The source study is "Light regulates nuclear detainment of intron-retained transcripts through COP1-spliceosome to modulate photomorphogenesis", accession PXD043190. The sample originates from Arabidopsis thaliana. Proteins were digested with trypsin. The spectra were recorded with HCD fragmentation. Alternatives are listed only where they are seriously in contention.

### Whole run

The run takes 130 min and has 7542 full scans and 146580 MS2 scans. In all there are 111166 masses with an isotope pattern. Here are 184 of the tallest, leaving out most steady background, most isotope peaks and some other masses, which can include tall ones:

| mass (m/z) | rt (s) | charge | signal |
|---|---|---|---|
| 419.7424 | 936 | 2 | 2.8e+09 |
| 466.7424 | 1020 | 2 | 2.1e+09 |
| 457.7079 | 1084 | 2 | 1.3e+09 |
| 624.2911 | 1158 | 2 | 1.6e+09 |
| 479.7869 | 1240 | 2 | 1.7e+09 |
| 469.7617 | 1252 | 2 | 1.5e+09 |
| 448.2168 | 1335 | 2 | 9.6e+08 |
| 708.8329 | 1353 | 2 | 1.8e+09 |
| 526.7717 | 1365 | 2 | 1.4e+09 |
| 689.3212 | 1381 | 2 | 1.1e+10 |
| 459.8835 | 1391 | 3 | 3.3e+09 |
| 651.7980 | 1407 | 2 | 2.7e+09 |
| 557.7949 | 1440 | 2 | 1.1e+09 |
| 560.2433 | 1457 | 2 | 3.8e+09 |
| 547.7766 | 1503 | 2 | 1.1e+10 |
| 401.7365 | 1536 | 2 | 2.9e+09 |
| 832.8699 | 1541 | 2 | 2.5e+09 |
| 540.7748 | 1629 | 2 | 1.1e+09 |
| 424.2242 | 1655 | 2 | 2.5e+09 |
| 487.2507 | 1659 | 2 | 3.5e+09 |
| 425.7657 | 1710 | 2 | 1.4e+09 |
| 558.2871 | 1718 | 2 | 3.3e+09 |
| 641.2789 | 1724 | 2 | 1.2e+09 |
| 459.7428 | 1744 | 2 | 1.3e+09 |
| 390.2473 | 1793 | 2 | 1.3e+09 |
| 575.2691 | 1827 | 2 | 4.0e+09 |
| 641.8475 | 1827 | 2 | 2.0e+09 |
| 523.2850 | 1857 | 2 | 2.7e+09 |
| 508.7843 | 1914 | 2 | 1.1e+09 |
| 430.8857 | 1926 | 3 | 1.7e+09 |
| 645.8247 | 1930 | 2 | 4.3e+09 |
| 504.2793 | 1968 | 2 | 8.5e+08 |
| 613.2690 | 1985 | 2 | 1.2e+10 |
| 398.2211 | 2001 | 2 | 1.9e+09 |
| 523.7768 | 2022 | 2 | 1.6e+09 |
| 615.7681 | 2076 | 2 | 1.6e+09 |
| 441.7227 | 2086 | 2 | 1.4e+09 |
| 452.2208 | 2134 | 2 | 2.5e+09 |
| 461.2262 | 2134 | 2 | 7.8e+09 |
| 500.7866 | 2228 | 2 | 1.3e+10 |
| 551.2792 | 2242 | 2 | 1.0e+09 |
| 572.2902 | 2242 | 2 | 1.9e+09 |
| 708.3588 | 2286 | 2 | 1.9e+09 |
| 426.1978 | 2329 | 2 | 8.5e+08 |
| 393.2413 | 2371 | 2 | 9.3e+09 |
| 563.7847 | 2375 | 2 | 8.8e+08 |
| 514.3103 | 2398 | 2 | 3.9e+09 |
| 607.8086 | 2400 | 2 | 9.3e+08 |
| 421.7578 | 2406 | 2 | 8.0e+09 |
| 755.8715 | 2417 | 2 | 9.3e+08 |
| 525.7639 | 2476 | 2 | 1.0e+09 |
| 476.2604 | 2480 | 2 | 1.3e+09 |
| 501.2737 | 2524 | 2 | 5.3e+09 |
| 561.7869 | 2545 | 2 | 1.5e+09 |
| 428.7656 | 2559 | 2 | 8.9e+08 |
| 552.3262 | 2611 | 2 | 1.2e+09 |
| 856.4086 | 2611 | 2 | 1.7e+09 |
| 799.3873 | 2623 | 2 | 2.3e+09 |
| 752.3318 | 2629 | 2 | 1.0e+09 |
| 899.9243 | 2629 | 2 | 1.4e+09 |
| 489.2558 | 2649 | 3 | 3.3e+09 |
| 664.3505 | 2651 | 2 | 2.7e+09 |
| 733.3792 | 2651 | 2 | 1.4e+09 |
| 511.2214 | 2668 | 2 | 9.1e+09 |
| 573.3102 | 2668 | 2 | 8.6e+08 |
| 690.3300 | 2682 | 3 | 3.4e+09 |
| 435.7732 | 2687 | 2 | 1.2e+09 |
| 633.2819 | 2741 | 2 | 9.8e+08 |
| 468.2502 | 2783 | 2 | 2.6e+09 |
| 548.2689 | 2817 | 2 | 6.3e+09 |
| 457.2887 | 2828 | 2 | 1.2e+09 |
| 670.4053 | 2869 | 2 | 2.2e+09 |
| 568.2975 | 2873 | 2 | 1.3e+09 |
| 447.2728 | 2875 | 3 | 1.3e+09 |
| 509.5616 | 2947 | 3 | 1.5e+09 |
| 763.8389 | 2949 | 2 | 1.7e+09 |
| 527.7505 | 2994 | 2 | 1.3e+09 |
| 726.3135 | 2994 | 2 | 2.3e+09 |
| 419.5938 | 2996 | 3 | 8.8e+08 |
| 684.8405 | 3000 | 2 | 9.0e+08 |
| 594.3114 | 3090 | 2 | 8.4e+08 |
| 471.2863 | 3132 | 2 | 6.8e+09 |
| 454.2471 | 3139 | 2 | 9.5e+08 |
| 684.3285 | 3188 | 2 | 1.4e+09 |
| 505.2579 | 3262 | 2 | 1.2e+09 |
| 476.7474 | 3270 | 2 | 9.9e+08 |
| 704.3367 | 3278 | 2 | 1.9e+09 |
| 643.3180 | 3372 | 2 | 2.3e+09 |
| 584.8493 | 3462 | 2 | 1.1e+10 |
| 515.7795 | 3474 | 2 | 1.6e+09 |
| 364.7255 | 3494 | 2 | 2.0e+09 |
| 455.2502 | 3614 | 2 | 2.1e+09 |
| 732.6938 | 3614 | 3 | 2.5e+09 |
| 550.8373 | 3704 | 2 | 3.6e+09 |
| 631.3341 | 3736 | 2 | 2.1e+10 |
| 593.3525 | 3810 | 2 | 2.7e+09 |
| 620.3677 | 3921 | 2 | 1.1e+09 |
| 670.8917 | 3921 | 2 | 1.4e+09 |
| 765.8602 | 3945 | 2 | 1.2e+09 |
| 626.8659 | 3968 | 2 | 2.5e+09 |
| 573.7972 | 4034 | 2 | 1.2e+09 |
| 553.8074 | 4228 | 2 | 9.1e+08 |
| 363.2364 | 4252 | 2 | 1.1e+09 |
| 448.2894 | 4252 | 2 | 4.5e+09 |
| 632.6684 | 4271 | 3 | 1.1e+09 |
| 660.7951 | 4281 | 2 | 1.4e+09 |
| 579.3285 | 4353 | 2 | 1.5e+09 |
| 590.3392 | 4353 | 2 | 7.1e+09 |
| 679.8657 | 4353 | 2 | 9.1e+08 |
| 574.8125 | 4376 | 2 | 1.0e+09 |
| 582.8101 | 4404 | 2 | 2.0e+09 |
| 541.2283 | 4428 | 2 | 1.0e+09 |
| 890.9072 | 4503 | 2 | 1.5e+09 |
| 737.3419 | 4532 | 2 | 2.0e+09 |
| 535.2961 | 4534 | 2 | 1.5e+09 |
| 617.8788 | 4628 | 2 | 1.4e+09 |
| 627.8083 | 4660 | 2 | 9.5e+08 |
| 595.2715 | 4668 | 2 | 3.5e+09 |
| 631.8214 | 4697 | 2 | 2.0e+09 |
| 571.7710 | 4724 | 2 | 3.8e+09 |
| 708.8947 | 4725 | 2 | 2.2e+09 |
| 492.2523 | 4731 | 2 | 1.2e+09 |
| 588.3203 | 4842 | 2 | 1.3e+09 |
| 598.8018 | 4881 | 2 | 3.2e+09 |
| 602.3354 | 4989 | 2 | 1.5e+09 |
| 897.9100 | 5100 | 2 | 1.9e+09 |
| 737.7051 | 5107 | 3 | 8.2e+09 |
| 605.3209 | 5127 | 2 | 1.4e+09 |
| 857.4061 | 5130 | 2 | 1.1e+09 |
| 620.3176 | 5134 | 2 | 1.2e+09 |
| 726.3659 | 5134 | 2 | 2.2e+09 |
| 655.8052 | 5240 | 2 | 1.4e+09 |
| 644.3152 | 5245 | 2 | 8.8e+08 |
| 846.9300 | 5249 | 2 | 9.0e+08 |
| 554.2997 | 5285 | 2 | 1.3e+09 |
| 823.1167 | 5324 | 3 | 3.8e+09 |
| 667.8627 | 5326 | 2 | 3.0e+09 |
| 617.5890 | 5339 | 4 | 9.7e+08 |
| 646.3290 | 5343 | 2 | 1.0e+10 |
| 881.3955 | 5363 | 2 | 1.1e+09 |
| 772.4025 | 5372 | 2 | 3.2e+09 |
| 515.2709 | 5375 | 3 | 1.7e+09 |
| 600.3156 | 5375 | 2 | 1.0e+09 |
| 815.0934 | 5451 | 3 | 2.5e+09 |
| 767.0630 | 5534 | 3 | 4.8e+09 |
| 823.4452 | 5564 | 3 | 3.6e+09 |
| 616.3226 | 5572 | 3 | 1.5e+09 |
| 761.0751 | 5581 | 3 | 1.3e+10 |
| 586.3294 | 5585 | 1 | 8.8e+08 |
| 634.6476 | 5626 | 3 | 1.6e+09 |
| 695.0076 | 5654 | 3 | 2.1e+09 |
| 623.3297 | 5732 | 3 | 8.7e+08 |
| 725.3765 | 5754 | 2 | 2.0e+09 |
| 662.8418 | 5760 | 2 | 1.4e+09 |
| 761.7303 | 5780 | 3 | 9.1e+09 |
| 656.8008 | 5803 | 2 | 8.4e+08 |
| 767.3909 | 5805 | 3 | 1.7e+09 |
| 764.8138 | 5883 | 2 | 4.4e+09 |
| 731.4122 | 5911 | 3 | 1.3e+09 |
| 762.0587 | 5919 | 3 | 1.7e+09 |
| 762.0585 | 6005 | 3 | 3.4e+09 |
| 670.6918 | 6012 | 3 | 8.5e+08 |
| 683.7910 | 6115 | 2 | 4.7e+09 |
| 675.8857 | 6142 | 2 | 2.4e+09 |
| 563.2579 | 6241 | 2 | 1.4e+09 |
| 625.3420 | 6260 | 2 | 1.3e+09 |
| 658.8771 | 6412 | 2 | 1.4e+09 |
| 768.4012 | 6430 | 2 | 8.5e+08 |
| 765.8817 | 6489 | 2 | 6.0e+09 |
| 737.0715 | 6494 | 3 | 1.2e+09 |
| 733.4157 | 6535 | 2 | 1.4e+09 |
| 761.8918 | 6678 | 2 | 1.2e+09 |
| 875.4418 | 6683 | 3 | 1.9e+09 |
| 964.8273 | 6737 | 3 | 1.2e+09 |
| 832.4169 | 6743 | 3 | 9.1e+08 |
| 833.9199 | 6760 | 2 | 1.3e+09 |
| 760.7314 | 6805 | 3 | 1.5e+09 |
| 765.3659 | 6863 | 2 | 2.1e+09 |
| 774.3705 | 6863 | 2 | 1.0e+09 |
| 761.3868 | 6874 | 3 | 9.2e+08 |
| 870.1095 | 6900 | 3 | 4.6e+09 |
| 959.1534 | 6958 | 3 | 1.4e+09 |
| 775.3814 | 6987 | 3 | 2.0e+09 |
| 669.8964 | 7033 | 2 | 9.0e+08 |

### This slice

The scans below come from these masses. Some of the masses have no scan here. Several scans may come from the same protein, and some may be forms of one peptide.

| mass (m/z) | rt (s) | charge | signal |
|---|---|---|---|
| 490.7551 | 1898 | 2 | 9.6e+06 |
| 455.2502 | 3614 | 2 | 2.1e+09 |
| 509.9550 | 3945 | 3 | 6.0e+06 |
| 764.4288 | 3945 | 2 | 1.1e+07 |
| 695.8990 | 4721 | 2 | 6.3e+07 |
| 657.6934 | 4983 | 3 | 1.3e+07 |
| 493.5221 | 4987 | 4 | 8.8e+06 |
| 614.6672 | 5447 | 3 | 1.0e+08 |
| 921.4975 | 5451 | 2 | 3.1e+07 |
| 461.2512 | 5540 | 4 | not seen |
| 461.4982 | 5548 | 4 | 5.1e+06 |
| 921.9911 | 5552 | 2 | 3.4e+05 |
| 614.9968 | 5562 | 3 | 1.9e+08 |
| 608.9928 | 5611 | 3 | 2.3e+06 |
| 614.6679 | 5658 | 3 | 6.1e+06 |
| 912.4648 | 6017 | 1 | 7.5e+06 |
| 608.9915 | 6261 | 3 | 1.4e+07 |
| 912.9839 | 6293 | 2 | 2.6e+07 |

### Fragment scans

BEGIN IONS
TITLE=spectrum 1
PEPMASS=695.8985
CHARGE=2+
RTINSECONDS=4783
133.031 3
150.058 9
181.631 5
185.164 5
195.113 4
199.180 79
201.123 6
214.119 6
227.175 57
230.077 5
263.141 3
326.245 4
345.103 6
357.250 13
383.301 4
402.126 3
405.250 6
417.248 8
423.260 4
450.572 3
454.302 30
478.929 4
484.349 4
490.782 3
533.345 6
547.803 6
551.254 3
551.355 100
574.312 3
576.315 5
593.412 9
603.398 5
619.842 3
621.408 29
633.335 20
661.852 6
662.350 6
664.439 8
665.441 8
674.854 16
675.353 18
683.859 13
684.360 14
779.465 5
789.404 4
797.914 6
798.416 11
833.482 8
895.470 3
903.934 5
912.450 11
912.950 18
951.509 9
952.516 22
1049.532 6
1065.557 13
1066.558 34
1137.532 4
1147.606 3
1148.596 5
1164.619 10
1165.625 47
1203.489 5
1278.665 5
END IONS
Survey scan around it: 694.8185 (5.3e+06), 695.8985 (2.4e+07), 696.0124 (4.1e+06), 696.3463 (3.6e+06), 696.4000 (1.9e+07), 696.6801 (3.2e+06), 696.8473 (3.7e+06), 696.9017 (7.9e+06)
Sequence: IIVNGDDIPPPIK
Match confidence: confident
Fragment annotation: y5 551.355, a2 199.180, b2 227.175, y4 454.302, y3 357.250, y10 1065.557, y11 1164.619, y9 951.509, y6 664.439, internal IPPP 405.250, internal VN 214.119, y7 779.465, b4-NH3 423.260, internal PP 195.113, b3 326.245, internal NGDD 402.126, y11-NH3 1147.606

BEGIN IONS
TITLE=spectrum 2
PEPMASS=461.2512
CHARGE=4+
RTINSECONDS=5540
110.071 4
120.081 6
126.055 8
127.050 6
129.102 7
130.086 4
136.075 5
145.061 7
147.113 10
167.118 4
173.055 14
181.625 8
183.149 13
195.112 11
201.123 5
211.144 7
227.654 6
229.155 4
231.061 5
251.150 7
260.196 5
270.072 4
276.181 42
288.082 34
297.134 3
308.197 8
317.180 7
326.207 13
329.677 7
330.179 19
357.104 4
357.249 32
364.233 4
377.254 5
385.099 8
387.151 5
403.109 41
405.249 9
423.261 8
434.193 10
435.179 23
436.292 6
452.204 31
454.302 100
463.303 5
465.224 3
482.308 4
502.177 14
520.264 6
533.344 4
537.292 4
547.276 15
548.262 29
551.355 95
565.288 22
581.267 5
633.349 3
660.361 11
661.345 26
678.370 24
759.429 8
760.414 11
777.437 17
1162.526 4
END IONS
Compared with scan 1, this peptide measures about 451.19 Da heavier. Shared peaks include scan 1's y3, y4 and y5. Moved by the same mass: that scan's b2 to 678.370 (b5 here), b3 to 777.437 (b6 here).
Sequence: QWHIIVNGDDIPPPIK
Match confidence: confident
Fragment annotation: y4 454.302, y5 551.355, y5++ 276.181, internal GDD 288.082, y3 357.249, b3 452.204, b4-NH3 548.262, b5-NH3 661.345, b5 678.370, b3-NH3 435.179, b4 565.288, b6 777.437, b4-H2O 547.276, internal GD 173.055, internal IP-CO 183.149, b5-H2O 660.361, internal PP 195.112, b6-NH3 760.414, y1 147.113, b3-H2O 434.193, internal IPPP 405.249, internal IPP 308.197, b6-H2O 759.429, internal IP 211.144, internal HI 251.150, internal GD-CO 145.061, y1-H2O 129.102, y4-H2O 436.292, y4++ 227.654, b10-NH3++ 581.267, y2 260.196, internal HIIV 463.303, internal DD 231.061, y1-NH3 130.086, a4 537.292, Imm-H 110.071, internal HII 364.233, internal PP-CO 167.118, b2-H2O 297.134

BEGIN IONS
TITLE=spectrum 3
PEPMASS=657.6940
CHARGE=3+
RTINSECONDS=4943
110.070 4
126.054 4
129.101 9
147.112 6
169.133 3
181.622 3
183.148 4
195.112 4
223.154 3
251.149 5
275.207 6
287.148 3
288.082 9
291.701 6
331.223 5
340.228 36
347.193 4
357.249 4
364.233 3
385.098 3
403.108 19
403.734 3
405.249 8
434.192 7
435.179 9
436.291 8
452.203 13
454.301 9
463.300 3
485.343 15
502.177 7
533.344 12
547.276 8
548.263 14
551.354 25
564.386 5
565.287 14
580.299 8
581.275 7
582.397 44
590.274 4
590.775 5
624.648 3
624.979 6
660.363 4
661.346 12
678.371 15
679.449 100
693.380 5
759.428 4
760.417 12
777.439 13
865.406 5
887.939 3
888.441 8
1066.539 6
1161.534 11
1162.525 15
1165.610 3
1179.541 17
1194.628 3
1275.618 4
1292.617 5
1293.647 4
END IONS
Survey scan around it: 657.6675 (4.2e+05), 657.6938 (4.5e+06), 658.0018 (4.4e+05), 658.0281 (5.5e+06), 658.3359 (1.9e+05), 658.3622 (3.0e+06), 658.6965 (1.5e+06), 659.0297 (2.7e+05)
Sequence: no peptide assigned

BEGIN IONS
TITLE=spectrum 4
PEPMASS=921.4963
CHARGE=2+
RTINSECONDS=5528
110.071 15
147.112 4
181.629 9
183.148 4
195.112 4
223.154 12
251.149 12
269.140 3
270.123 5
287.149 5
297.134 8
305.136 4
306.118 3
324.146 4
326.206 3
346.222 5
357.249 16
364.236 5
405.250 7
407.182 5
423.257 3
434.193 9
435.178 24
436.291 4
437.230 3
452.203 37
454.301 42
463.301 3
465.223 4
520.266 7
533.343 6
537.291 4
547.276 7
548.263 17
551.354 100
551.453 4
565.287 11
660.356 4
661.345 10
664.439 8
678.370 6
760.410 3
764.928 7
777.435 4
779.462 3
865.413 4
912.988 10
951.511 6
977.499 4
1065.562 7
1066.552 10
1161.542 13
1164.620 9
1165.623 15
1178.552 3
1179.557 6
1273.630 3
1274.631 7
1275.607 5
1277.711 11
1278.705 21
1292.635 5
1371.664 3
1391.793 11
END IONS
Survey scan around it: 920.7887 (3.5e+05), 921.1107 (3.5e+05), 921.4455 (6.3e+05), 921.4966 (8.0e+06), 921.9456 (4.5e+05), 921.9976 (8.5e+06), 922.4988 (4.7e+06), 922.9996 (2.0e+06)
Same neutral mass as scan 2, at another charge and at about the same time. Recurring here: that scan's b3, b4, b5, b6, y1, y3, y4 and y5.
Sequence: QWHIIVNGDDIPPPIK
Match confidence: confident
Fragment annotation: y5 551.354, y4 454.301, b3 452.203, b3-NH3 435.178, b4-NH3 548.263, y3 357.249, Imm-H 110.071, internal HI 251.149, internal HI-CO 223.154, y12 1277.711, b4 565.287, b5-NH3 661.345, parent-NH3++ 912.988, y11 1164.620, b3-H2O 434.193, b2-H2O 297.134, y6 664.439, b4-H2O 547.276, internal IPPP 405.250, y10 1065.562, b5 678.370, y9 951.511, a2 287.149, internal HII 364.236, internal PP 195.112, b6 777.435, a4 537.291, y1 147.112, b5-H2O 660.356, y4-H2O 436.291, internal WH 324.146, b6-NH3 760.410, internal HIIV 463.301, b10 1178.552, b11-H2O 1273.630, b12-NH3 1371.664, y7 779.462, internal WHI 437.230

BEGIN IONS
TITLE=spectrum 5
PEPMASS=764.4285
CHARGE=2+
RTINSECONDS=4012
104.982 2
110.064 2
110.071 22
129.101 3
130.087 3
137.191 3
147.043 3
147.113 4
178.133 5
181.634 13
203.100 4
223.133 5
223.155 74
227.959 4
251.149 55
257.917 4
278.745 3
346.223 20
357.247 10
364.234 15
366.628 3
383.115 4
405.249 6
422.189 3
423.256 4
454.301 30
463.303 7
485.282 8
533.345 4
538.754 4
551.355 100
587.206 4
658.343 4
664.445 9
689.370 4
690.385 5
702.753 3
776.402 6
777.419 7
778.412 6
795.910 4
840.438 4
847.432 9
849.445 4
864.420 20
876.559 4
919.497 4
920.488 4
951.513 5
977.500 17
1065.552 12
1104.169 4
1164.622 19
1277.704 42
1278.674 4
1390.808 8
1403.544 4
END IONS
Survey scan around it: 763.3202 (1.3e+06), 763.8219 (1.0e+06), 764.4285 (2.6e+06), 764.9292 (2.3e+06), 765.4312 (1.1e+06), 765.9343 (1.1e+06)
Compared with scan 1, the neutral mass is about 137.06 Da heavier. Recurring here: that scan's y3, y4, y5, y6, y9, y10 and y11. Shifted by that mass: scan 1's b2 to 364.234 (b3 here), b3 to 463.303 (b4 here).
Sequence: HIIVNGDDIPPPIK
Match confidence: confident
Fragment annotation: y5 551.355, a2 223.155, b2 251.149, y12 1277.704, y4 454.301, Imm-H 110.071, b8 864.420, b3-H2O 346.223, y11 1164.622, b9 977.500, b3 364.234, y10 1065.552, y3 357.247, y6 664.445, b4 463.303, internal IPPP 405.249, y9 951.513, y1 147.113, y1-H2O 129.101, y1-NH3 130.087

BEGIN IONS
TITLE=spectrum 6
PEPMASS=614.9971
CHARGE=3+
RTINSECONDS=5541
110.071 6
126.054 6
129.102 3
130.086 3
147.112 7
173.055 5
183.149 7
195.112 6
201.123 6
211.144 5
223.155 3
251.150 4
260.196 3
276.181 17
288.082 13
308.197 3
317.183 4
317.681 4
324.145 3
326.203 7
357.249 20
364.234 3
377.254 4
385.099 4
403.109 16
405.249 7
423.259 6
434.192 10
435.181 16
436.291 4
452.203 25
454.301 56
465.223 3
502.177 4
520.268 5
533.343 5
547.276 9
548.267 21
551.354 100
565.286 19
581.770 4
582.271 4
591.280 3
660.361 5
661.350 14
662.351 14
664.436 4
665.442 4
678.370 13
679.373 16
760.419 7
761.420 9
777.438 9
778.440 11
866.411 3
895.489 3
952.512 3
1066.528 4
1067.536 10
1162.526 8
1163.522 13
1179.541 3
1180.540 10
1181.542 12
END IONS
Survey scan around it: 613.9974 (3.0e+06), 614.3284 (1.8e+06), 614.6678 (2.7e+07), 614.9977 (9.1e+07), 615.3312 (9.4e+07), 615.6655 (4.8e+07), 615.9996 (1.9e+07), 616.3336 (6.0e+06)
Relative to scan 4, this peptide measures about 0.99 Da heavier. Recurring here: scan 4's b4, b5, b6, y1, y3, y4, y5 and y6. Shifted by that mass: scan 4's b10 to 1179.541.
Sequence: QWHIIVN[Deamidated]GDDIPPPIK
Match confidence: likely
Fragment annotation: y5 551.354, y4 454.301, b3 452.203, y3 357.249, b4 565.286, y5++ 276.181, internal N[Deamidated]GDD 403.109, b5-NH3 661.350, internal N[Deamidated]GD 288.082, b5 678.370, b3-H2O 434.192, b4-H2O 547.276, b6 777.438, b6-NH3 760.419, internal IPPP 405.249, internal IP-CO 183.149, y1 147.112, Imm-H 110.071, internal PP 195.112, internal N[Deamidated]G 173.055, b5-H2O 660.361, internal IP 211.144, internal HI 251.150, y4-H2O 436.291, y6 664.436, internal HI-CO 223.155, b10 1179.541, y1-H2O 129.102, y1-NH3 130.086, internal HII 364.234, y2 260.196, internal IPP 308.197, internal WH 324.145

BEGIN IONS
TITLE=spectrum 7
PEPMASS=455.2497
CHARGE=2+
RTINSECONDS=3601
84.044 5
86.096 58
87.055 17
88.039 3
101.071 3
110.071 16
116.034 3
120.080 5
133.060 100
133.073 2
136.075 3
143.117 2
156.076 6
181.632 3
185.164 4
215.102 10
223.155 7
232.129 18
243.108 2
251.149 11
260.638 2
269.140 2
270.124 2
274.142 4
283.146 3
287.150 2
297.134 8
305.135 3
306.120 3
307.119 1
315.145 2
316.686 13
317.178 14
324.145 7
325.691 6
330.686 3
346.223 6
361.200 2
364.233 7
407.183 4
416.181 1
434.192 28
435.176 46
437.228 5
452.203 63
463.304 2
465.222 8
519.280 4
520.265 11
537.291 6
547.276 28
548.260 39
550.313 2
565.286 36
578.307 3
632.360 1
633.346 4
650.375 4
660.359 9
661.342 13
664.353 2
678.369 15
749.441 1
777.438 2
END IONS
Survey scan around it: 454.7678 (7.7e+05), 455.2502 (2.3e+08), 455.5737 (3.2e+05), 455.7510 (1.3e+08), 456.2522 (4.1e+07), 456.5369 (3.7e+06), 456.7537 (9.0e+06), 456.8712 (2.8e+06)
Against scan 2, the neutral mass is about 932.49 Da lighter. The peaks in common include scan 2's b3, b4, b5 and b6.
Sequence: QWHIIVN
Match confidence: probable
Fragment annotation: y1 133.060, b3 452.203, Imm-L/I 86.096, b3-NH3 435.176, b4-NH3 548.260, b4 565.286, b4-H2O 547.276, b3-H2O 434.192, y2 232.129, Imm-N 87.055, Imm-H 110.071, b5 678.369, b5-NH3 661.342, internal HI 251.149, y2-NH3 215.102, b5-H2O 660.359, b2-H2O 297.134, internal HI-CO 223.155, internal HII 364.233, internal WH 324.145, a4 537.291, internal WHI 437.228, Imm-Q-NH3 84.044, b4-H2O++ 274.142, a5 650.375, y1-NH3 116.034, b4++ 283.146, a1 101.071, b5-H2O++ 330.686, internal HIIV 463.304, b2 315.145, b6 777.438, a2 287.150, internal WHII 550.313, a6 749.441

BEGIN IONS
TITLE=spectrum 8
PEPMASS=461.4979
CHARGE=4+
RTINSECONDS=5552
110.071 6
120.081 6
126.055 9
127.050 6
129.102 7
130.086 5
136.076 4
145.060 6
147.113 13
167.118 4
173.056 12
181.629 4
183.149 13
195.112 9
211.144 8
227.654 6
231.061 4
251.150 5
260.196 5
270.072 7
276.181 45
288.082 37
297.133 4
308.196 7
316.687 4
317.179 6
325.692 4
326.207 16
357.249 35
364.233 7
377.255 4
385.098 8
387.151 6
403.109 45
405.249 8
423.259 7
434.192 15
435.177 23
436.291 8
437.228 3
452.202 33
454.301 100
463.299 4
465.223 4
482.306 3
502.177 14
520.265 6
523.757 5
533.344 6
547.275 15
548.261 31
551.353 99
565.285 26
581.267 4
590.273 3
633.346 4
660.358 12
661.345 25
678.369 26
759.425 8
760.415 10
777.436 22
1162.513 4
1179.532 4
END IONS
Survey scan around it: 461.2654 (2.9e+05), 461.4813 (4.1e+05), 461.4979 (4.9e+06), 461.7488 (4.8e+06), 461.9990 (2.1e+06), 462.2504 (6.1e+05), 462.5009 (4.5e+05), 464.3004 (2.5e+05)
Relative to scan 4, this peptide measures about 0.98 Da heavier. Recurring here: scan 4's b3, b4, b5, b6, y1, y3, y4 and y5. Shifted by that mass: that scan's b10 to 1179.532.
Sequence: QWHIIVN[Deamidated]GDDIPPPIK
Match confidence: probable
Fragment annotation: y4 454.301, y5 551.353, internal N[Deamidated]GDD 403.109, y5++ 276.181, internal N[Deamidated]GD 288.082, y3 357.249, b3 452.202, b4-NH3 548.261, b4 565.285, b5 678.369, b5-NH3 661.345, b3-NH3 435.177, b6 777.436, b3-H2O 434.192, b4-H2O 547.275, internal IP-CO 183.149, y1 147.113, b5-H2O 660.358, internal N[Deamidated]G 173.056, b6-NH3 760.415, internal PP 195.112, internal IP 211.144, internal IPPP 405.249, b6-H2O 759.425, y4-H2O 436.291, internal IPP 308.196, y1-H2O 129.102, internal HII 364.233, Imm-H 110.071, internal VN[Deamidated]GD 387.151, internal N[Deamidated]G-CO 145.060, y4++ 227.654, y1-NH3 130.086, b9-H2O++ 523.757, internal HI 251.150, y2 260.196, b10-NH3 1162.513, internal DD 231.061, internal PP-CO 167.118, internal HIIV 463.299, b10 1179.532, b2-H2O 297.133, b10-H2O++ 581.267, internal WHI 437.228, b10++ 590.273

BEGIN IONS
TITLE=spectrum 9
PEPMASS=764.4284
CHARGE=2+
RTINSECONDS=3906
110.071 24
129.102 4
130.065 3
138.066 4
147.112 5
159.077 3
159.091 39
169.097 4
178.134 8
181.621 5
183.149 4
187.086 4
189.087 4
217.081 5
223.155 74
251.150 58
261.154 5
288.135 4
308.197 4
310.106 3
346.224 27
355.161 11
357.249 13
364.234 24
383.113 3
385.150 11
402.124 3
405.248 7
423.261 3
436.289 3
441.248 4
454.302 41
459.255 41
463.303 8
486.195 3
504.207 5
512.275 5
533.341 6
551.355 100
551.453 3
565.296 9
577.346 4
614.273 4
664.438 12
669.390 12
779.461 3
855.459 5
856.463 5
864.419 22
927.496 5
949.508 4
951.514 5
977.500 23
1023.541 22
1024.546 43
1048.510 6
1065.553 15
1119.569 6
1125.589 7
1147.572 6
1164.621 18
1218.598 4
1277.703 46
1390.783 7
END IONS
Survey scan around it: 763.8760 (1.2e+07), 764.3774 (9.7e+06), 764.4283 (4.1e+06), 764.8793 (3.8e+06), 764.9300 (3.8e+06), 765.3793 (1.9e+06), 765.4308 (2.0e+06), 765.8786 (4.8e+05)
The same precursor as scan 5, but 2 min earlier. Recurring here: scan 5's y3, y4, y5, y6, y9, y10, y11 and y12.
Sequence: HIIVNGDDIPPPIK
Match confidence: confident
Fragment annotation: y5 551.355, a2 223.155, b2 251.150, y12 1277.703, y4 454.302, b3-H2O 346.224, Imm-H 110.071, b3 364.234, b9 977.500, b8 864.419, y11 1164.621, y10 1065.553, y3 357.249, y6 664.438, b4 463.303, y13 1390.783, internal IPPP 405.248, y9 951.514, y1 147.112, b5 577.346, internal IPP 308.197, a9 949.508, y1-H2O 129.102, internal NGDD 402.124, y7 779.461, y4-H2O 436.289

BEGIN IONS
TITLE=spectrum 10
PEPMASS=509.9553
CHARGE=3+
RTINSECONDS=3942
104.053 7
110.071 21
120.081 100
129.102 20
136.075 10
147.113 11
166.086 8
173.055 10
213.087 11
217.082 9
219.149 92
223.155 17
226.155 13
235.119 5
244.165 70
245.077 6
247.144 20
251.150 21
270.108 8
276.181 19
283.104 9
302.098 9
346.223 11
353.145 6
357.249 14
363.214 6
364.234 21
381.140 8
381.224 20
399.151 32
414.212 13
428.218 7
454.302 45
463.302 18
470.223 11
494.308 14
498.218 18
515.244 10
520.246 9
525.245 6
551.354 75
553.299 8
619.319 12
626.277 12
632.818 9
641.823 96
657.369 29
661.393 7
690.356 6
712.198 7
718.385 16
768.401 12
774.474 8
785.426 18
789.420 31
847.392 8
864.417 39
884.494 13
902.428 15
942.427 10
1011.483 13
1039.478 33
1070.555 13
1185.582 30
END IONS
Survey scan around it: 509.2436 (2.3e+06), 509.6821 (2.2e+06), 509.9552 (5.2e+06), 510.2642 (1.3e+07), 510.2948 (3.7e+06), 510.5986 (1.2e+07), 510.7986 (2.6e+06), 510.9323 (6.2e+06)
Same neutral mass as scan 5, at another charge. The peaks in common include that scan's b2, b3, b4, b8, y1, y3, y4 and y5.
Sequence: HIIVNGDDIPPPIK
Match confidence: probable
Fragment annotation: y5 551.354, y4 454.302, b8 864.417, b2 251.150, b3 364.234, Imm-H 110.071, y1-H2O 129.102, y5++ 276.181, b4 463.302, a2 223.155, y3 357.249, y1 147.113, b3-H2O 346.223, b8-NH3 847.392

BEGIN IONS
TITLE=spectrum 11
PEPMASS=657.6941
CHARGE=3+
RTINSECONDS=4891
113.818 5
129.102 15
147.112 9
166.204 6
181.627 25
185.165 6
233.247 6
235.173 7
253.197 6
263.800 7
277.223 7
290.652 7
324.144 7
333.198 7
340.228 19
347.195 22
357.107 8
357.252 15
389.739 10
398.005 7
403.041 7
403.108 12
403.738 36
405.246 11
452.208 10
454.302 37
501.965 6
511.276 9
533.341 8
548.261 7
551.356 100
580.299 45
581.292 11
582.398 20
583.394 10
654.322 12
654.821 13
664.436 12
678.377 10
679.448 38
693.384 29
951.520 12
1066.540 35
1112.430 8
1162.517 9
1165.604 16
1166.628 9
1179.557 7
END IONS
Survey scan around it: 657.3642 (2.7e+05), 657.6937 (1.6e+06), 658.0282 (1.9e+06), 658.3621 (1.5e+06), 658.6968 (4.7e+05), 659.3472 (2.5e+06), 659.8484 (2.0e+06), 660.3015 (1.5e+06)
Relative to scan 8, this peptide measures about 128.10 Da heavier. Shared peaks include that scan's y1, y3, y4 and y5. Moved by the same mass, divided by the ion's charge: scan 8's b3 to 580.299 (b4 here), b4 to 693.384 (b5 here), b10++ to 654.322 (b11++ here).
Sequence: KQWHIIVN[Deamidated]GDDIPPPIK
Match confidence: confident
Fragment annotation: y5 551.356, b4 580.299, y4 454.302, b6++ 403.738, y10 1066.540, b5 693.384, b5++ 347.195, y3-NH3 340.228, y11 1165.604, y3 357.252, y1-H2O 129.102, b11++ M+1 654.821, internal N[Deamidated]GDD 403.108, y6 664.436, y9 951.520, b11++ 654.322, internal IPPP 405.246, y1 147.112, internal WH 324.144, b4++ 290.652

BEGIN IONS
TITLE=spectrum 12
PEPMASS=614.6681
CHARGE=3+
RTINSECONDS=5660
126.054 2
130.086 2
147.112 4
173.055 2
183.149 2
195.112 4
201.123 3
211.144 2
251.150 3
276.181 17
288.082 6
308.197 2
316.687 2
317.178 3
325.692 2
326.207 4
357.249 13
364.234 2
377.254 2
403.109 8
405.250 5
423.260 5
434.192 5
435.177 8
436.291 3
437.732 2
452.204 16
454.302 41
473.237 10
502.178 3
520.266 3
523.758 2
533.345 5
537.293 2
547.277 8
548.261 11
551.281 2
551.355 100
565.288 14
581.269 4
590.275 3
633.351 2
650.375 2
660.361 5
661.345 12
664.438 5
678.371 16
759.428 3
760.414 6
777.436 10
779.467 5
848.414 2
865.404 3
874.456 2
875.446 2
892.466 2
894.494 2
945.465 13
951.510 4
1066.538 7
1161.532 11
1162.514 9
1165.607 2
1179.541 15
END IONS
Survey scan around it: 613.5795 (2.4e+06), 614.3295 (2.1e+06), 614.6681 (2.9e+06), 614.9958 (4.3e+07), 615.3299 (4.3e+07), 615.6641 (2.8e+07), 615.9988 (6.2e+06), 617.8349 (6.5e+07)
Same neutral mass as scan 4, in a different charge state, but 2 min later. The peaks in common include that scan's b6, y1, y3, y4, y5, y6, y7 and y9.
Sequence: QWHIIVNGDDIPPPIK
Match confidence: confident
Fragment annotation: y5 551.355, y4 454.302, y5++ 276.181, b3 452.204, b5 678.371, b4 565.288, y3 357.249, b5-NH3 661.345, b4-NH3 548.261, b10-NH3 1161.532, b6 777.436, b3-NH3 435.177, b4-H2O 547.277, internal GDD 288.082, b6-NH3 760.414, y6 664.438, b5-H2O 660.361, b3-H2O 434.192, internal IPPP 405.250, y7 779.467, b10-NH3++ 581.269, y1 147.112, y9 951.510, internal PP 195.112, b6-H2O 759.428, internal HI 251.150, y4-H2O 436.291, internal IP 211.144, internal IP-CO 183.149, internal HII 364.234, a5 650.375, a4 537.293, b9-NH3++ 523.758, internal GD 173.055, internal IPP 308.197, y8 894.494, b7-NH3++ 437.732, y1-NH3 130.086, b7-NH3 874.456

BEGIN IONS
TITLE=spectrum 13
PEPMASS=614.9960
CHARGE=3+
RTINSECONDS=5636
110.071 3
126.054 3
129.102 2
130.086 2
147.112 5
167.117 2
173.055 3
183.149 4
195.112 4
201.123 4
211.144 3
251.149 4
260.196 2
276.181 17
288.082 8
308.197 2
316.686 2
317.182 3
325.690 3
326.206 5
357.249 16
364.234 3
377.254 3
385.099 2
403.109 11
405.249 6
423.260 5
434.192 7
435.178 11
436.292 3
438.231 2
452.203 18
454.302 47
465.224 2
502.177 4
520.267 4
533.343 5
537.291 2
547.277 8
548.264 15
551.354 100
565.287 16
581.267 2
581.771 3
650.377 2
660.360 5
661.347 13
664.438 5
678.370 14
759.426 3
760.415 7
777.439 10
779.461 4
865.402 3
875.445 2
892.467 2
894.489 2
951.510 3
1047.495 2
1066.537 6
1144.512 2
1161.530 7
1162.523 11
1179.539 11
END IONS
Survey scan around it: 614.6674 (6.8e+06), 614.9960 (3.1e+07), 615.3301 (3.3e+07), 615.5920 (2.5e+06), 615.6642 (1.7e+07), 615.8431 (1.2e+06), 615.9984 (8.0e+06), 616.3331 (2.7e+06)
Same neutral mass as scan 8, at another charge. The peaks in common include scan 8's b6, b10, y1, y2, y3, y4, y5 and y5++.
Sequence: QWHIIVN[Deamidated]GDDIPPPIK
Match confidence: confident
Fragment annotation: y5 551.354, y4 454.302, b3 452.203, y5++ 276.181, y3 357.249, b4 565.287, b4-NH3 548.264, b5 678.370, b5-NH3 661.347, b3-NH3 435.178, b10 1179.539, internal N[Deamidated]GDD 403.109, b10-NH3 1162.523, b6 777.439, b4-H2O 547.277, internal N[Deamidated]GD 288.082, b3-H2O 434.192, b10-H2O 1161.530, b6-NH3 760.415, y10 1066.537, internal IPPP 405.249, y1 147.112, b5-H2O 660.360, y6 664.438, internal IP-CO 183.149, internal PP 195.112, y7 779.461, internal HI 251.149, y4-H2O 436.292, internal IP 211.144, internal N[Deamidated]G 173.055, Imm-H 110.071, b6-H2O 759.426, y9 951.510, b10-H2O++ M+1 581.771, internal HII 364.234, b10-H2O++ 581.267, y8 894.489, b7-NH3 875.445, a4 537.291, internal IPP 308.197, b9-NH3 1047.495, y1-H2O 129.102, a5 650.377, y2 260.196, b7 892.467, y1-NH3 130.086, internal PP-CO 167.117

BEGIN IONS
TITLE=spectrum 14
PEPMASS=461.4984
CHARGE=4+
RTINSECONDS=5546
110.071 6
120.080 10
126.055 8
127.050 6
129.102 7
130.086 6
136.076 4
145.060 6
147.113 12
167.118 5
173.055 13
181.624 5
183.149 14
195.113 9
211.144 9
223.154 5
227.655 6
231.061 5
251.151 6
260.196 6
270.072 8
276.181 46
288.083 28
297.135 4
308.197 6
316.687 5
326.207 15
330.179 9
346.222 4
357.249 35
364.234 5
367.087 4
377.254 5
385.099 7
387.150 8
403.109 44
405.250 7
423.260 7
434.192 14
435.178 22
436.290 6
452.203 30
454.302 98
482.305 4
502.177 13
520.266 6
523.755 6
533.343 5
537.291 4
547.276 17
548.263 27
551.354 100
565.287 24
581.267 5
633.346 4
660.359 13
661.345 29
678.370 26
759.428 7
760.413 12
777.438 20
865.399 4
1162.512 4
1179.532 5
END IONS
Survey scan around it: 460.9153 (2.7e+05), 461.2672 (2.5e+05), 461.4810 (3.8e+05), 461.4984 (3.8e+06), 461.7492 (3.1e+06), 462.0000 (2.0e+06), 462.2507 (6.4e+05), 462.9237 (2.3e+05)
Same neutral mass as scan 13, in a different charge state. The peaks in common include scan 13's b6, b10, y1, y2, y3, y4, y5 and y5++.
Sequence: QWHIIVN[Deamidated]GDDIPPPIK
Match confidence: probable
Fragment annotation: y5 551.354, y4 454.302, y5++ 276.181, internal N[Deamidated]GDD 403.109, y3 357.249, b3 452.203, b5-NH3 661.345, internal N[Deamidated]GD 288.083, b4-NH3 548.263, b5 678.370, b4 565.287, b3-NH3 435.178, b6 777.438, b4-H2O 547.276, internal IP-CO 183.149, b3-H2O 434.192, b5-H2O 660.359, internal N[Deamidated]G 173.055, y1 147.113, b6-NH3 760.413, internal IP 211.144, internal PP 195.113, internal VN[Deamidated]GD 387.150, b6-H2O 759.428, internal IPPP 405.250, y1-H2O 129.102, internal IPP 308.197, b9-H2O++ 523.755, internal HI 251.151, y2 260.196, y4++ 227.655, y1-NH3 130.086, internal N[Deamidated]G-CO 145.060, y4-H2O 436.290, Imm-H 110.071, internal HII 364.234, internal PP-CO 167.118, b10 1179.532, b10-H2O++ 581.267, internal HI-CO 223.154, internal DD 231.061, b10-NH3 1162.512, a4 537.291, b2-H2O 297.135

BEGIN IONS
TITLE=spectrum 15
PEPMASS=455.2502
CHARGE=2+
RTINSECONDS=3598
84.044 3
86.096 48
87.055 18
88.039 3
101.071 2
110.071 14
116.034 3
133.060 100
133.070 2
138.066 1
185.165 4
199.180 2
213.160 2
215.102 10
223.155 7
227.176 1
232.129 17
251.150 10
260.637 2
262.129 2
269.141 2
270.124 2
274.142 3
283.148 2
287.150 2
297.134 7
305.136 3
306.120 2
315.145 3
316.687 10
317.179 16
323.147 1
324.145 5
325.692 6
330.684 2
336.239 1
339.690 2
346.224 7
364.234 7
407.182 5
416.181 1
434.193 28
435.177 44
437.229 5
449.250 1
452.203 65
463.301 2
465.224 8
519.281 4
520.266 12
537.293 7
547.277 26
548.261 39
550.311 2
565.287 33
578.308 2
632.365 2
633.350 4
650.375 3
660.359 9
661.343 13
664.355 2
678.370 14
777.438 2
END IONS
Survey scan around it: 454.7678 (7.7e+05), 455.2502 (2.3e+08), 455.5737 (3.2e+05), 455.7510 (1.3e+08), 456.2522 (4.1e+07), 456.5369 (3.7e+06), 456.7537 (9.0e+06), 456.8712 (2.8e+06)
Same precursor as scan 7 and at about the same time. Recurring here: that scan's b2, b3, b4, b4++, b5, b6, y1 and y2.
Sequence: QWHIIVN
Match confidence: probable
Fragment annotation: y1 133.060, b3 452.203, Imm-L/I 86.096, b3-NH3 435.177, b4-NH3 548.261, b4 565.287, b3-H2O 434.193, b4-H2O 547.277, Imm-N 87.055, y2 232.129, Imm-H 110.071, b5 678.370, b5-NH3 661.343, internal HI 251.150, y2-NH3 215.102, b5-H2O 660.359, internal HII 364.234, internal HI-CO 223.155, b2-H2O 297.134, a4 537.293, internal WH 324.145, internal WHI 437.229, internal IV-CO 185.165, b4-H2O++ 274.142, a5 650.375, y1-NH3 116.034, Imm-Q-NH3 84.044, b2 315.145, internal HIIV 463.301, b5-H2O++ 330.684, internal IV 213.160, b4++ 283.148, a2 287.150, internal WHII 550.311, b5++ 339.690, a1 101.071, internal II-CO 199.180, b6 777.438, internal II 227.176

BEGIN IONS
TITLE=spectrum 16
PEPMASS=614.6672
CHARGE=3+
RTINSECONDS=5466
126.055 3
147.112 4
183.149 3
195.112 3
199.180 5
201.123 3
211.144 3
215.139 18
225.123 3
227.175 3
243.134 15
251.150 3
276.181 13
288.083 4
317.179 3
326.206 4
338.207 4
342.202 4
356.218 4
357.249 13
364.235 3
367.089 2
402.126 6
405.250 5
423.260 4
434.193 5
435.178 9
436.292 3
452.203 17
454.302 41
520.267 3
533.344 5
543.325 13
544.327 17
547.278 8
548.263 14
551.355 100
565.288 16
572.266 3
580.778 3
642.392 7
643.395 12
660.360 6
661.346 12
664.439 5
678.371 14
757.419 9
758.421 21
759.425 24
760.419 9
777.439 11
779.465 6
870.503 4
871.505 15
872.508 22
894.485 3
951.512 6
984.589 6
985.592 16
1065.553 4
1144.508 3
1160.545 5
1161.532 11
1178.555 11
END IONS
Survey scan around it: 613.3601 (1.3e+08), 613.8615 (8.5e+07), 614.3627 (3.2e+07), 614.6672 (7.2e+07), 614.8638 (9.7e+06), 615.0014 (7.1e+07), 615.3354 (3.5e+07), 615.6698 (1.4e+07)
The same neutral mass as scan 4, at another charge. Shared peaks include that scan's y1, y3, y4, y5, y6, y7, y9 and y10.
Sequence: QWHIIVNGDDIPPPIK
Match confidence: confident
Fragment annotation: y5 551.355, y4 454.302, b6-H2O 759.425, b3 452.203, b4 565.288, b5 678.371, b4-NH3 548.263, y5++ 276.181, y3 357.249, b5-NH3 661.346, b6 777.439, b10 1178.555, b10-NH3 1161.532, b3-NH3 435.178, b6-NH3 760.419, b4-H2O 547.278, b5-H2O 660.360, internal NGDD 402.126, y9 951.512, y7 779.465, b3-H2O 434.193, internal IPPP 405.250, y6 664.439, b10-H2O 1160.545, internal II-CO 199.180, y1 147.112, y10 1065.553, internal GDD 288.083, internal IP-CO 183.149, internal PP 195.112, b10-H2O++ 580.778, internal HI 251.150, y4-H2O 436.292, y8 894.485, internal IP 211.144, internal II 227.175, internal HII 364.235
Likely interfering peptide: EIIIDVPLASR (2+, m/z 613.36): b2 243.134, b3 356.218, y5 543.325, y6 642.392, y7 757.419, y8 870.503

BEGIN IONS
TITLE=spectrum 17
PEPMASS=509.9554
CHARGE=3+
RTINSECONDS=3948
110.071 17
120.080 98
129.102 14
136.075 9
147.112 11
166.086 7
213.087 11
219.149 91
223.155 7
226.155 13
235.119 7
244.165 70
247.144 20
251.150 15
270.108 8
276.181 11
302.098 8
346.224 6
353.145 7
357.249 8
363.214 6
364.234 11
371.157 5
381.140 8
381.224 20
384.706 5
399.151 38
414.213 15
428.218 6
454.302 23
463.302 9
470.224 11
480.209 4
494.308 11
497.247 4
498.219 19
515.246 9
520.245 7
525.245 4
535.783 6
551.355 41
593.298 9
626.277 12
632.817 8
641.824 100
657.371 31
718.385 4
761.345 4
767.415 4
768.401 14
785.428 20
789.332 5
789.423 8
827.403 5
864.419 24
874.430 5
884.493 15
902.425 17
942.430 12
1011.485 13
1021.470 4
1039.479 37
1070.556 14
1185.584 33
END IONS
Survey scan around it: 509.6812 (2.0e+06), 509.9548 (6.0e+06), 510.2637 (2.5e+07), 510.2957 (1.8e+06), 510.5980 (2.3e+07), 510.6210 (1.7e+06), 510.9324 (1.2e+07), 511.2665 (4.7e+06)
Same precursor as scan 10 and at about the same time. Shared peaks include that scan's b3, b4, b8, y1, y3, y4, y5 and y5++.
Sequence: HIIVNGDDIPPPIK
Match confidence: probable
Other candidates: HIIVNGDDIPPIPK (unlikely)
The peaks leave doubt about the order of one residue pair.
Fragment annotation for the first candidate: y5 551.355, b8 864.419, y4 454.302, Imm-H 110.071, b2 251.150, y1-H2O 129.102, y5++ 276.181, y1 147.112, b3 364.234, b4 463.302, y3 357.249, a2 223.155, b3-H2O 346.224

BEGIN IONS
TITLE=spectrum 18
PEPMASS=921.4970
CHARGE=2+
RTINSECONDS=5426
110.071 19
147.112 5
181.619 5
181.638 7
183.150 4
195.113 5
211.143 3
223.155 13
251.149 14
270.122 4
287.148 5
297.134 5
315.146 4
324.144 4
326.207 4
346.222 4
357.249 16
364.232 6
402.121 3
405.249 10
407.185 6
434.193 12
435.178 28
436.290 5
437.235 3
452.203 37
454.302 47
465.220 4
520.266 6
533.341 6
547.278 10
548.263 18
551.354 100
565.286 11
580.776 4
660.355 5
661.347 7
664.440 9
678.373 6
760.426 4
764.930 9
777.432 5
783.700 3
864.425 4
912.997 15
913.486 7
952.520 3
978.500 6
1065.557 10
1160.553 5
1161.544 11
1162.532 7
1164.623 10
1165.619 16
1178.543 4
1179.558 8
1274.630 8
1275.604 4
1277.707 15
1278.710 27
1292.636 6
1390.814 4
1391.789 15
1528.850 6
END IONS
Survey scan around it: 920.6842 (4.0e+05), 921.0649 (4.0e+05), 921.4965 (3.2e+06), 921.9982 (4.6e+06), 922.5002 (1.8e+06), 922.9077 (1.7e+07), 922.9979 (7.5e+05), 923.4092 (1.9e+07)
Same neutral mass as scan 16, at another charge. Recurring here: scan 16's b5, b6, y1, y3, y4, y5, y6 and y10.
Sequence: QWHIIVNGDDIPPPIK
Match confidence: confident
Fragment annotation: y5 551.354, y4 454.302, b3 452.203, b3-NH3 435.178, Imm-H 110.071, b4-NH3 548.263, y3 357.249, y12 1277.707, internal HI 251.149, internal HI-CO 223.155, b3-H2O 434.193, b4 565.286, b4-H2O 547.278, y10 1065.557, internal IPPP 405.249, y11 1164.623, y6 664.440, b5-NH3 661.347, internal HII 364.232, b5 678.373, y1 147.112, b2-H2O 297.134, a2 287.148, b5-H2O 660.355, b6 777.432, y4-H2O 436.290, b10-H2O 1160.553, internal PP 195.113, b2 315.146, internal WH 324.144, b10-H2O++ 580.776, internal IP-CO 183.150, internal IP 211.143

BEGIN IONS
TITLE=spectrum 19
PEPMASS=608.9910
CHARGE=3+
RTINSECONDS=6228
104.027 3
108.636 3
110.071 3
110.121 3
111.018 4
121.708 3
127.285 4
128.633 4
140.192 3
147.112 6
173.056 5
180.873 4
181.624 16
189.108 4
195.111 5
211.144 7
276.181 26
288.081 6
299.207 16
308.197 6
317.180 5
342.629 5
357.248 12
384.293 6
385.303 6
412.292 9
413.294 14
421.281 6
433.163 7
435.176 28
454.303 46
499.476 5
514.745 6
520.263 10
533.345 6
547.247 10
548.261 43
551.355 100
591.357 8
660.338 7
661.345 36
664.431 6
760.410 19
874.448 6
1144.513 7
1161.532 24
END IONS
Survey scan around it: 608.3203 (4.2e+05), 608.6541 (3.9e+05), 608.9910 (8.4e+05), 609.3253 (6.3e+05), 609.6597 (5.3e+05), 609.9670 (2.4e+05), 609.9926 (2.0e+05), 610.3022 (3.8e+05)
Against scan 2, this peptide measures about 17.02 Da lighter. Shared peaks include that scan's y1, y3, y4, y5 and y5++. Moved by the same mass: that scan's b3 to 435.176, b4 to 548.261, b5 to 661.345, b6 to 760.410.
Sequence: [Gln->pyro-Glu]-QWHIIVNGDDIPPPIK
Match confidence: confident
Fragment annotation: y5 551.355, y4 454.303, b4 548.261, b5 661.345, b3 435.176, y5++ 276.181, b10 1161.532, b6 760.410, y3 357.248, a4 520.263, b10-NH3 1144.513, internal IP 211.144, internal IPP 308.197, b9-H2O++ 514.745, internal GDD 288.081, y1 147.112, y6 664.431, b7 874.448, internal GD 173.056, internal PP 195.111, Imm-H 110.071

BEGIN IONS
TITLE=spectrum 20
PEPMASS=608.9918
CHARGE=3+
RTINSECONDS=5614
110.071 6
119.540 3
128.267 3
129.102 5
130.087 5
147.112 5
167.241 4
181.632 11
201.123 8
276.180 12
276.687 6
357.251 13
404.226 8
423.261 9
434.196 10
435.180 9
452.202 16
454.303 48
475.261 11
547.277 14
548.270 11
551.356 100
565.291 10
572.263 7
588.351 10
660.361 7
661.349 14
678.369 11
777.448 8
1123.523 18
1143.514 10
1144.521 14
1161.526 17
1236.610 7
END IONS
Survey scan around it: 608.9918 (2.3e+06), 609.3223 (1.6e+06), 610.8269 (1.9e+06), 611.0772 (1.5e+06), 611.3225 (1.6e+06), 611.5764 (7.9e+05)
Same precursor as scan 19, but 10 min earlier. The peaks in common include that scan's b4, b5, b10, y1, y3, y4, y5 and y5++.
Sequence: [Gln->pyro-Glu]-QWHIIVNGDDIPPPIK
Match confidence: confident
Fragment annotation: y5 551.356, y4 454.303, b10 1161.526, b10-NH3 1144.521, b5 661.349, y3 357.251, y5++ 276.180, b4 548.270, b10-H2O 1143.514, b3 435.180, b10-H2O++ 572.263, Imm-H 110.071, y1-NH3 130.087, y1 147.112, y1-H2O 129.102

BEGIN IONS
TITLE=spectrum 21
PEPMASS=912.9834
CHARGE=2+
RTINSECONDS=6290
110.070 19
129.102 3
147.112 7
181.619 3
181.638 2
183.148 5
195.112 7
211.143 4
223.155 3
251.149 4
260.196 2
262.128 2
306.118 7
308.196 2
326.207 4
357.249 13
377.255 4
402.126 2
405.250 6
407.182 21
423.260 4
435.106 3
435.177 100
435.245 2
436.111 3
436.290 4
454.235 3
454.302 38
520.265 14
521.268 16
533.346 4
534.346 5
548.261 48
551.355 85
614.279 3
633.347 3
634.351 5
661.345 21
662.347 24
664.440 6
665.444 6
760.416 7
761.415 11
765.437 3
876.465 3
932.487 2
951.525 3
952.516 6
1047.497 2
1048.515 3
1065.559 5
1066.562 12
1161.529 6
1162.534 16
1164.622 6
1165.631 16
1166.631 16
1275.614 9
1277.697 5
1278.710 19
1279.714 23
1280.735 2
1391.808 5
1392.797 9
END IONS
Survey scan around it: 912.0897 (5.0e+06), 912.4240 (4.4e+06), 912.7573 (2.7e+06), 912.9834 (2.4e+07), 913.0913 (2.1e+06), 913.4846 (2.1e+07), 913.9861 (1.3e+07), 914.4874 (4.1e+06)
The same neutral mass as scan 19, in a different charge state. Recurring here: scan 19's b5, b6, b10, y1, y3, y4, y5 and y6.
Sequence: [Gln->pyro-Glu]-QWHIIVNGDDIPPPIK
Match confidence: confident
Fragment annotation: b3 435.177, y5 551.355, b4 548.261, y4 454.302, b5 661.345, a3 407.182, Imm-H 110.070, a4 520.265, y3 357.249, b6 760.416, y1 147.112, internal PP 195.112, b10 1161.529, internal IPPP 405.250, y6 664.440, y11 1164.622, y12 1277.697, internal IP-CO 183.148, y10 1065.559, internal IP 211.143, y4-H2O 436.290, internal HI 251.149, y1-H2O 129.102, a5 633.347, internal HI-CO 223.155, internal IPP 308.196, y2 260.196, internal NGDD 402.126

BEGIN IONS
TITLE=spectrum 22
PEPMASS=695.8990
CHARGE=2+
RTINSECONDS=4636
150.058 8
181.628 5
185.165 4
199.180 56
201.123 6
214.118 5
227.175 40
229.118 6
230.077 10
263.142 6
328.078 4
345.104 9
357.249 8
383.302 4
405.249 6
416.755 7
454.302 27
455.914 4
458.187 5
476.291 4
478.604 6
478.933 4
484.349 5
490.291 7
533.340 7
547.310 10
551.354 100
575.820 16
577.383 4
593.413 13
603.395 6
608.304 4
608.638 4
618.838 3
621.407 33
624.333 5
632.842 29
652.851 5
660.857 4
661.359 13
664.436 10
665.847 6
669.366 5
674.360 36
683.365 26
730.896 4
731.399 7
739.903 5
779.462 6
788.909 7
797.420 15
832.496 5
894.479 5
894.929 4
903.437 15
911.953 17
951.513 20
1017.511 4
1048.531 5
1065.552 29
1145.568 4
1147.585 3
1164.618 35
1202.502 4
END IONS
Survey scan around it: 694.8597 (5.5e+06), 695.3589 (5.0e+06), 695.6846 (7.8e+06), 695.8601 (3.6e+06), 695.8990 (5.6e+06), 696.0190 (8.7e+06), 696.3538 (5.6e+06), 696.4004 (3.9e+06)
Same precursor as scan 1, but 2 min earlier. Shared peaks include that scan's y3, y4, y5, y6, y7, y9, y10 and y11.
Sequence: IIVNGDDIPPPIK
Match confidence: confident
Fragment annotation: y5 551.354, a2 199.180, b2 227.175, y11 1164.618, y10 1065.552, y4 454.302, y9 951.513, y6 664.436, y3 357.249, internal DI 229.118, internal IPPP 405.249, internal DI-CO 201.123, y7 779.462, y10-NH3 1048.531, y8 894.479, internal VN 214.118, b10-NH3 1017.511, y11-NH3 1147.585

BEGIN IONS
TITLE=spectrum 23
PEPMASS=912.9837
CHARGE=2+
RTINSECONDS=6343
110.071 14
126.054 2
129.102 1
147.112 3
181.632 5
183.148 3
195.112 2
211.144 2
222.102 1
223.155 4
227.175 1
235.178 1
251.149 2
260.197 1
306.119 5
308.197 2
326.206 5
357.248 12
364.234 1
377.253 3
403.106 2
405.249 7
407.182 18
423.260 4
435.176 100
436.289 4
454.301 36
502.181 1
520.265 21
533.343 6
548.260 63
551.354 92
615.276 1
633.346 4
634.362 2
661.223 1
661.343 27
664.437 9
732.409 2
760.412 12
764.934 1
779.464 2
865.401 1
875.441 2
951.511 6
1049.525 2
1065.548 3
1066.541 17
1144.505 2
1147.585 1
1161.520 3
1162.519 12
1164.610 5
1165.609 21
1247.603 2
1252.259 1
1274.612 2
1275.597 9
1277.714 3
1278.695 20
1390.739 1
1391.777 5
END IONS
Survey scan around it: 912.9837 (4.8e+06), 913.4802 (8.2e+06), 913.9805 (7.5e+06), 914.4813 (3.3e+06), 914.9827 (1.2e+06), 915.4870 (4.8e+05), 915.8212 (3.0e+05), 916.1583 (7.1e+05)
The same precursor as scan 21. The peaks in common include scan 21's y1, y2, y3, y4, y5, y6, y10 and y12.
Sequence: [Gln->pyro-Glu]-QWHIIVNGDDIPPPIK
Match confidence: confident
Fragment annotation: b3 435.176, y5 551.354, b4 548.260, y4 454.301, b5 661.343, a4 520.265, a3 407.182, Imm-H 110.071, y3 357.248, b6 760.412, y6 664.437, internal IPPP 405.249, y9 951.511, y4-H2O 436.289, internal HI-CO 223.155, a5 633.346, y10 1065.548, y1 147.112, y12 1277.714, internal IP-CO 183.148, b10 1161.520, internal PP 195.112, y7 779.464, b11 1274.612, internal IP 211.144, internal HI 251.149, internal IPP 308.197, b10-NH3 1144.505, y1-H2O 129.102, y2 260.197, internal HII 364.234, y11-NH3 1147.585, internal II 227.175

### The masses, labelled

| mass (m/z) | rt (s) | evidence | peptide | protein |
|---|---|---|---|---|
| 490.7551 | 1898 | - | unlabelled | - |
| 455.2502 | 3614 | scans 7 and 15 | QWHIIVN | RH35 |
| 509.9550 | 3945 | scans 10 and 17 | HIIVNGDDIPPPIK | RH35 |
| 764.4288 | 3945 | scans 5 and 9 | HIIVNGDDIPPPIK | RH35 |
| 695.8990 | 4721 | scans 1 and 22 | IIVNGDDIPPPIK | RH35 |
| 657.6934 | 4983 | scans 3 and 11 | KQWHIIVN[Deamidated]GDDIPPPIK | RH35 |
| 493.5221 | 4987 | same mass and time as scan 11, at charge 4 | KQWHIIVN[Deamidated]GDDIPPPIK | RH35 |
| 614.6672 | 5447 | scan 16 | QWHIIVNGDDIPPPIK | RH35 |
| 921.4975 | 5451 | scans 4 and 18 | QWHIIVNGDDIPPPIK | RH35 |
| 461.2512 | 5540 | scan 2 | QWHIIVNGDDIPPPIK | RH35 |
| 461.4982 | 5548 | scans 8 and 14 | QWHIIVN[Deamidated]GDDIPPPIK | RH35 |
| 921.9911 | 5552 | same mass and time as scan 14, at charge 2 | QWHIIVN[Deamidated]GDDIPPPIK | RH35 |
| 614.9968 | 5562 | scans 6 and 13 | QWHIIVN[Deamidated]GDDIPPPIK | RH35 |
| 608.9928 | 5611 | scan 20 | [Gln->pyro-Glu]-QWHIIVNGDDIPPPIK | RH35 |
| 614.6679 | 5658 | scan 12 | QWHIIVNGDDIPPPIK | RH35 |
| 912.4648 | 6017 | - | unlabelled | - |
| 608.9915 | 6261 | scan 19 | [Gln->pyro-Glu]-QWHIIVNGDDIPPPIK | RH35 |
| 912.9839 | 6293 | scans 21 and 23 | [Gln->pyro-Glu]-QWHIIVNGDDIPPPIK | RH35 |

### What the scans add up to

- Scans 1, 2, 4, 5, 7, 8, 9, 10, 11, 12, 13, 14, 15, 16, 17, 18, 19, 20, 21, 22 and 23: 5 peptides of DEAD-box ATP-dependent RNA helicase 35 (RH35, Q9LU46). These scans cover residues 130-146 of its 591 residues. Scan 6 may belong here too.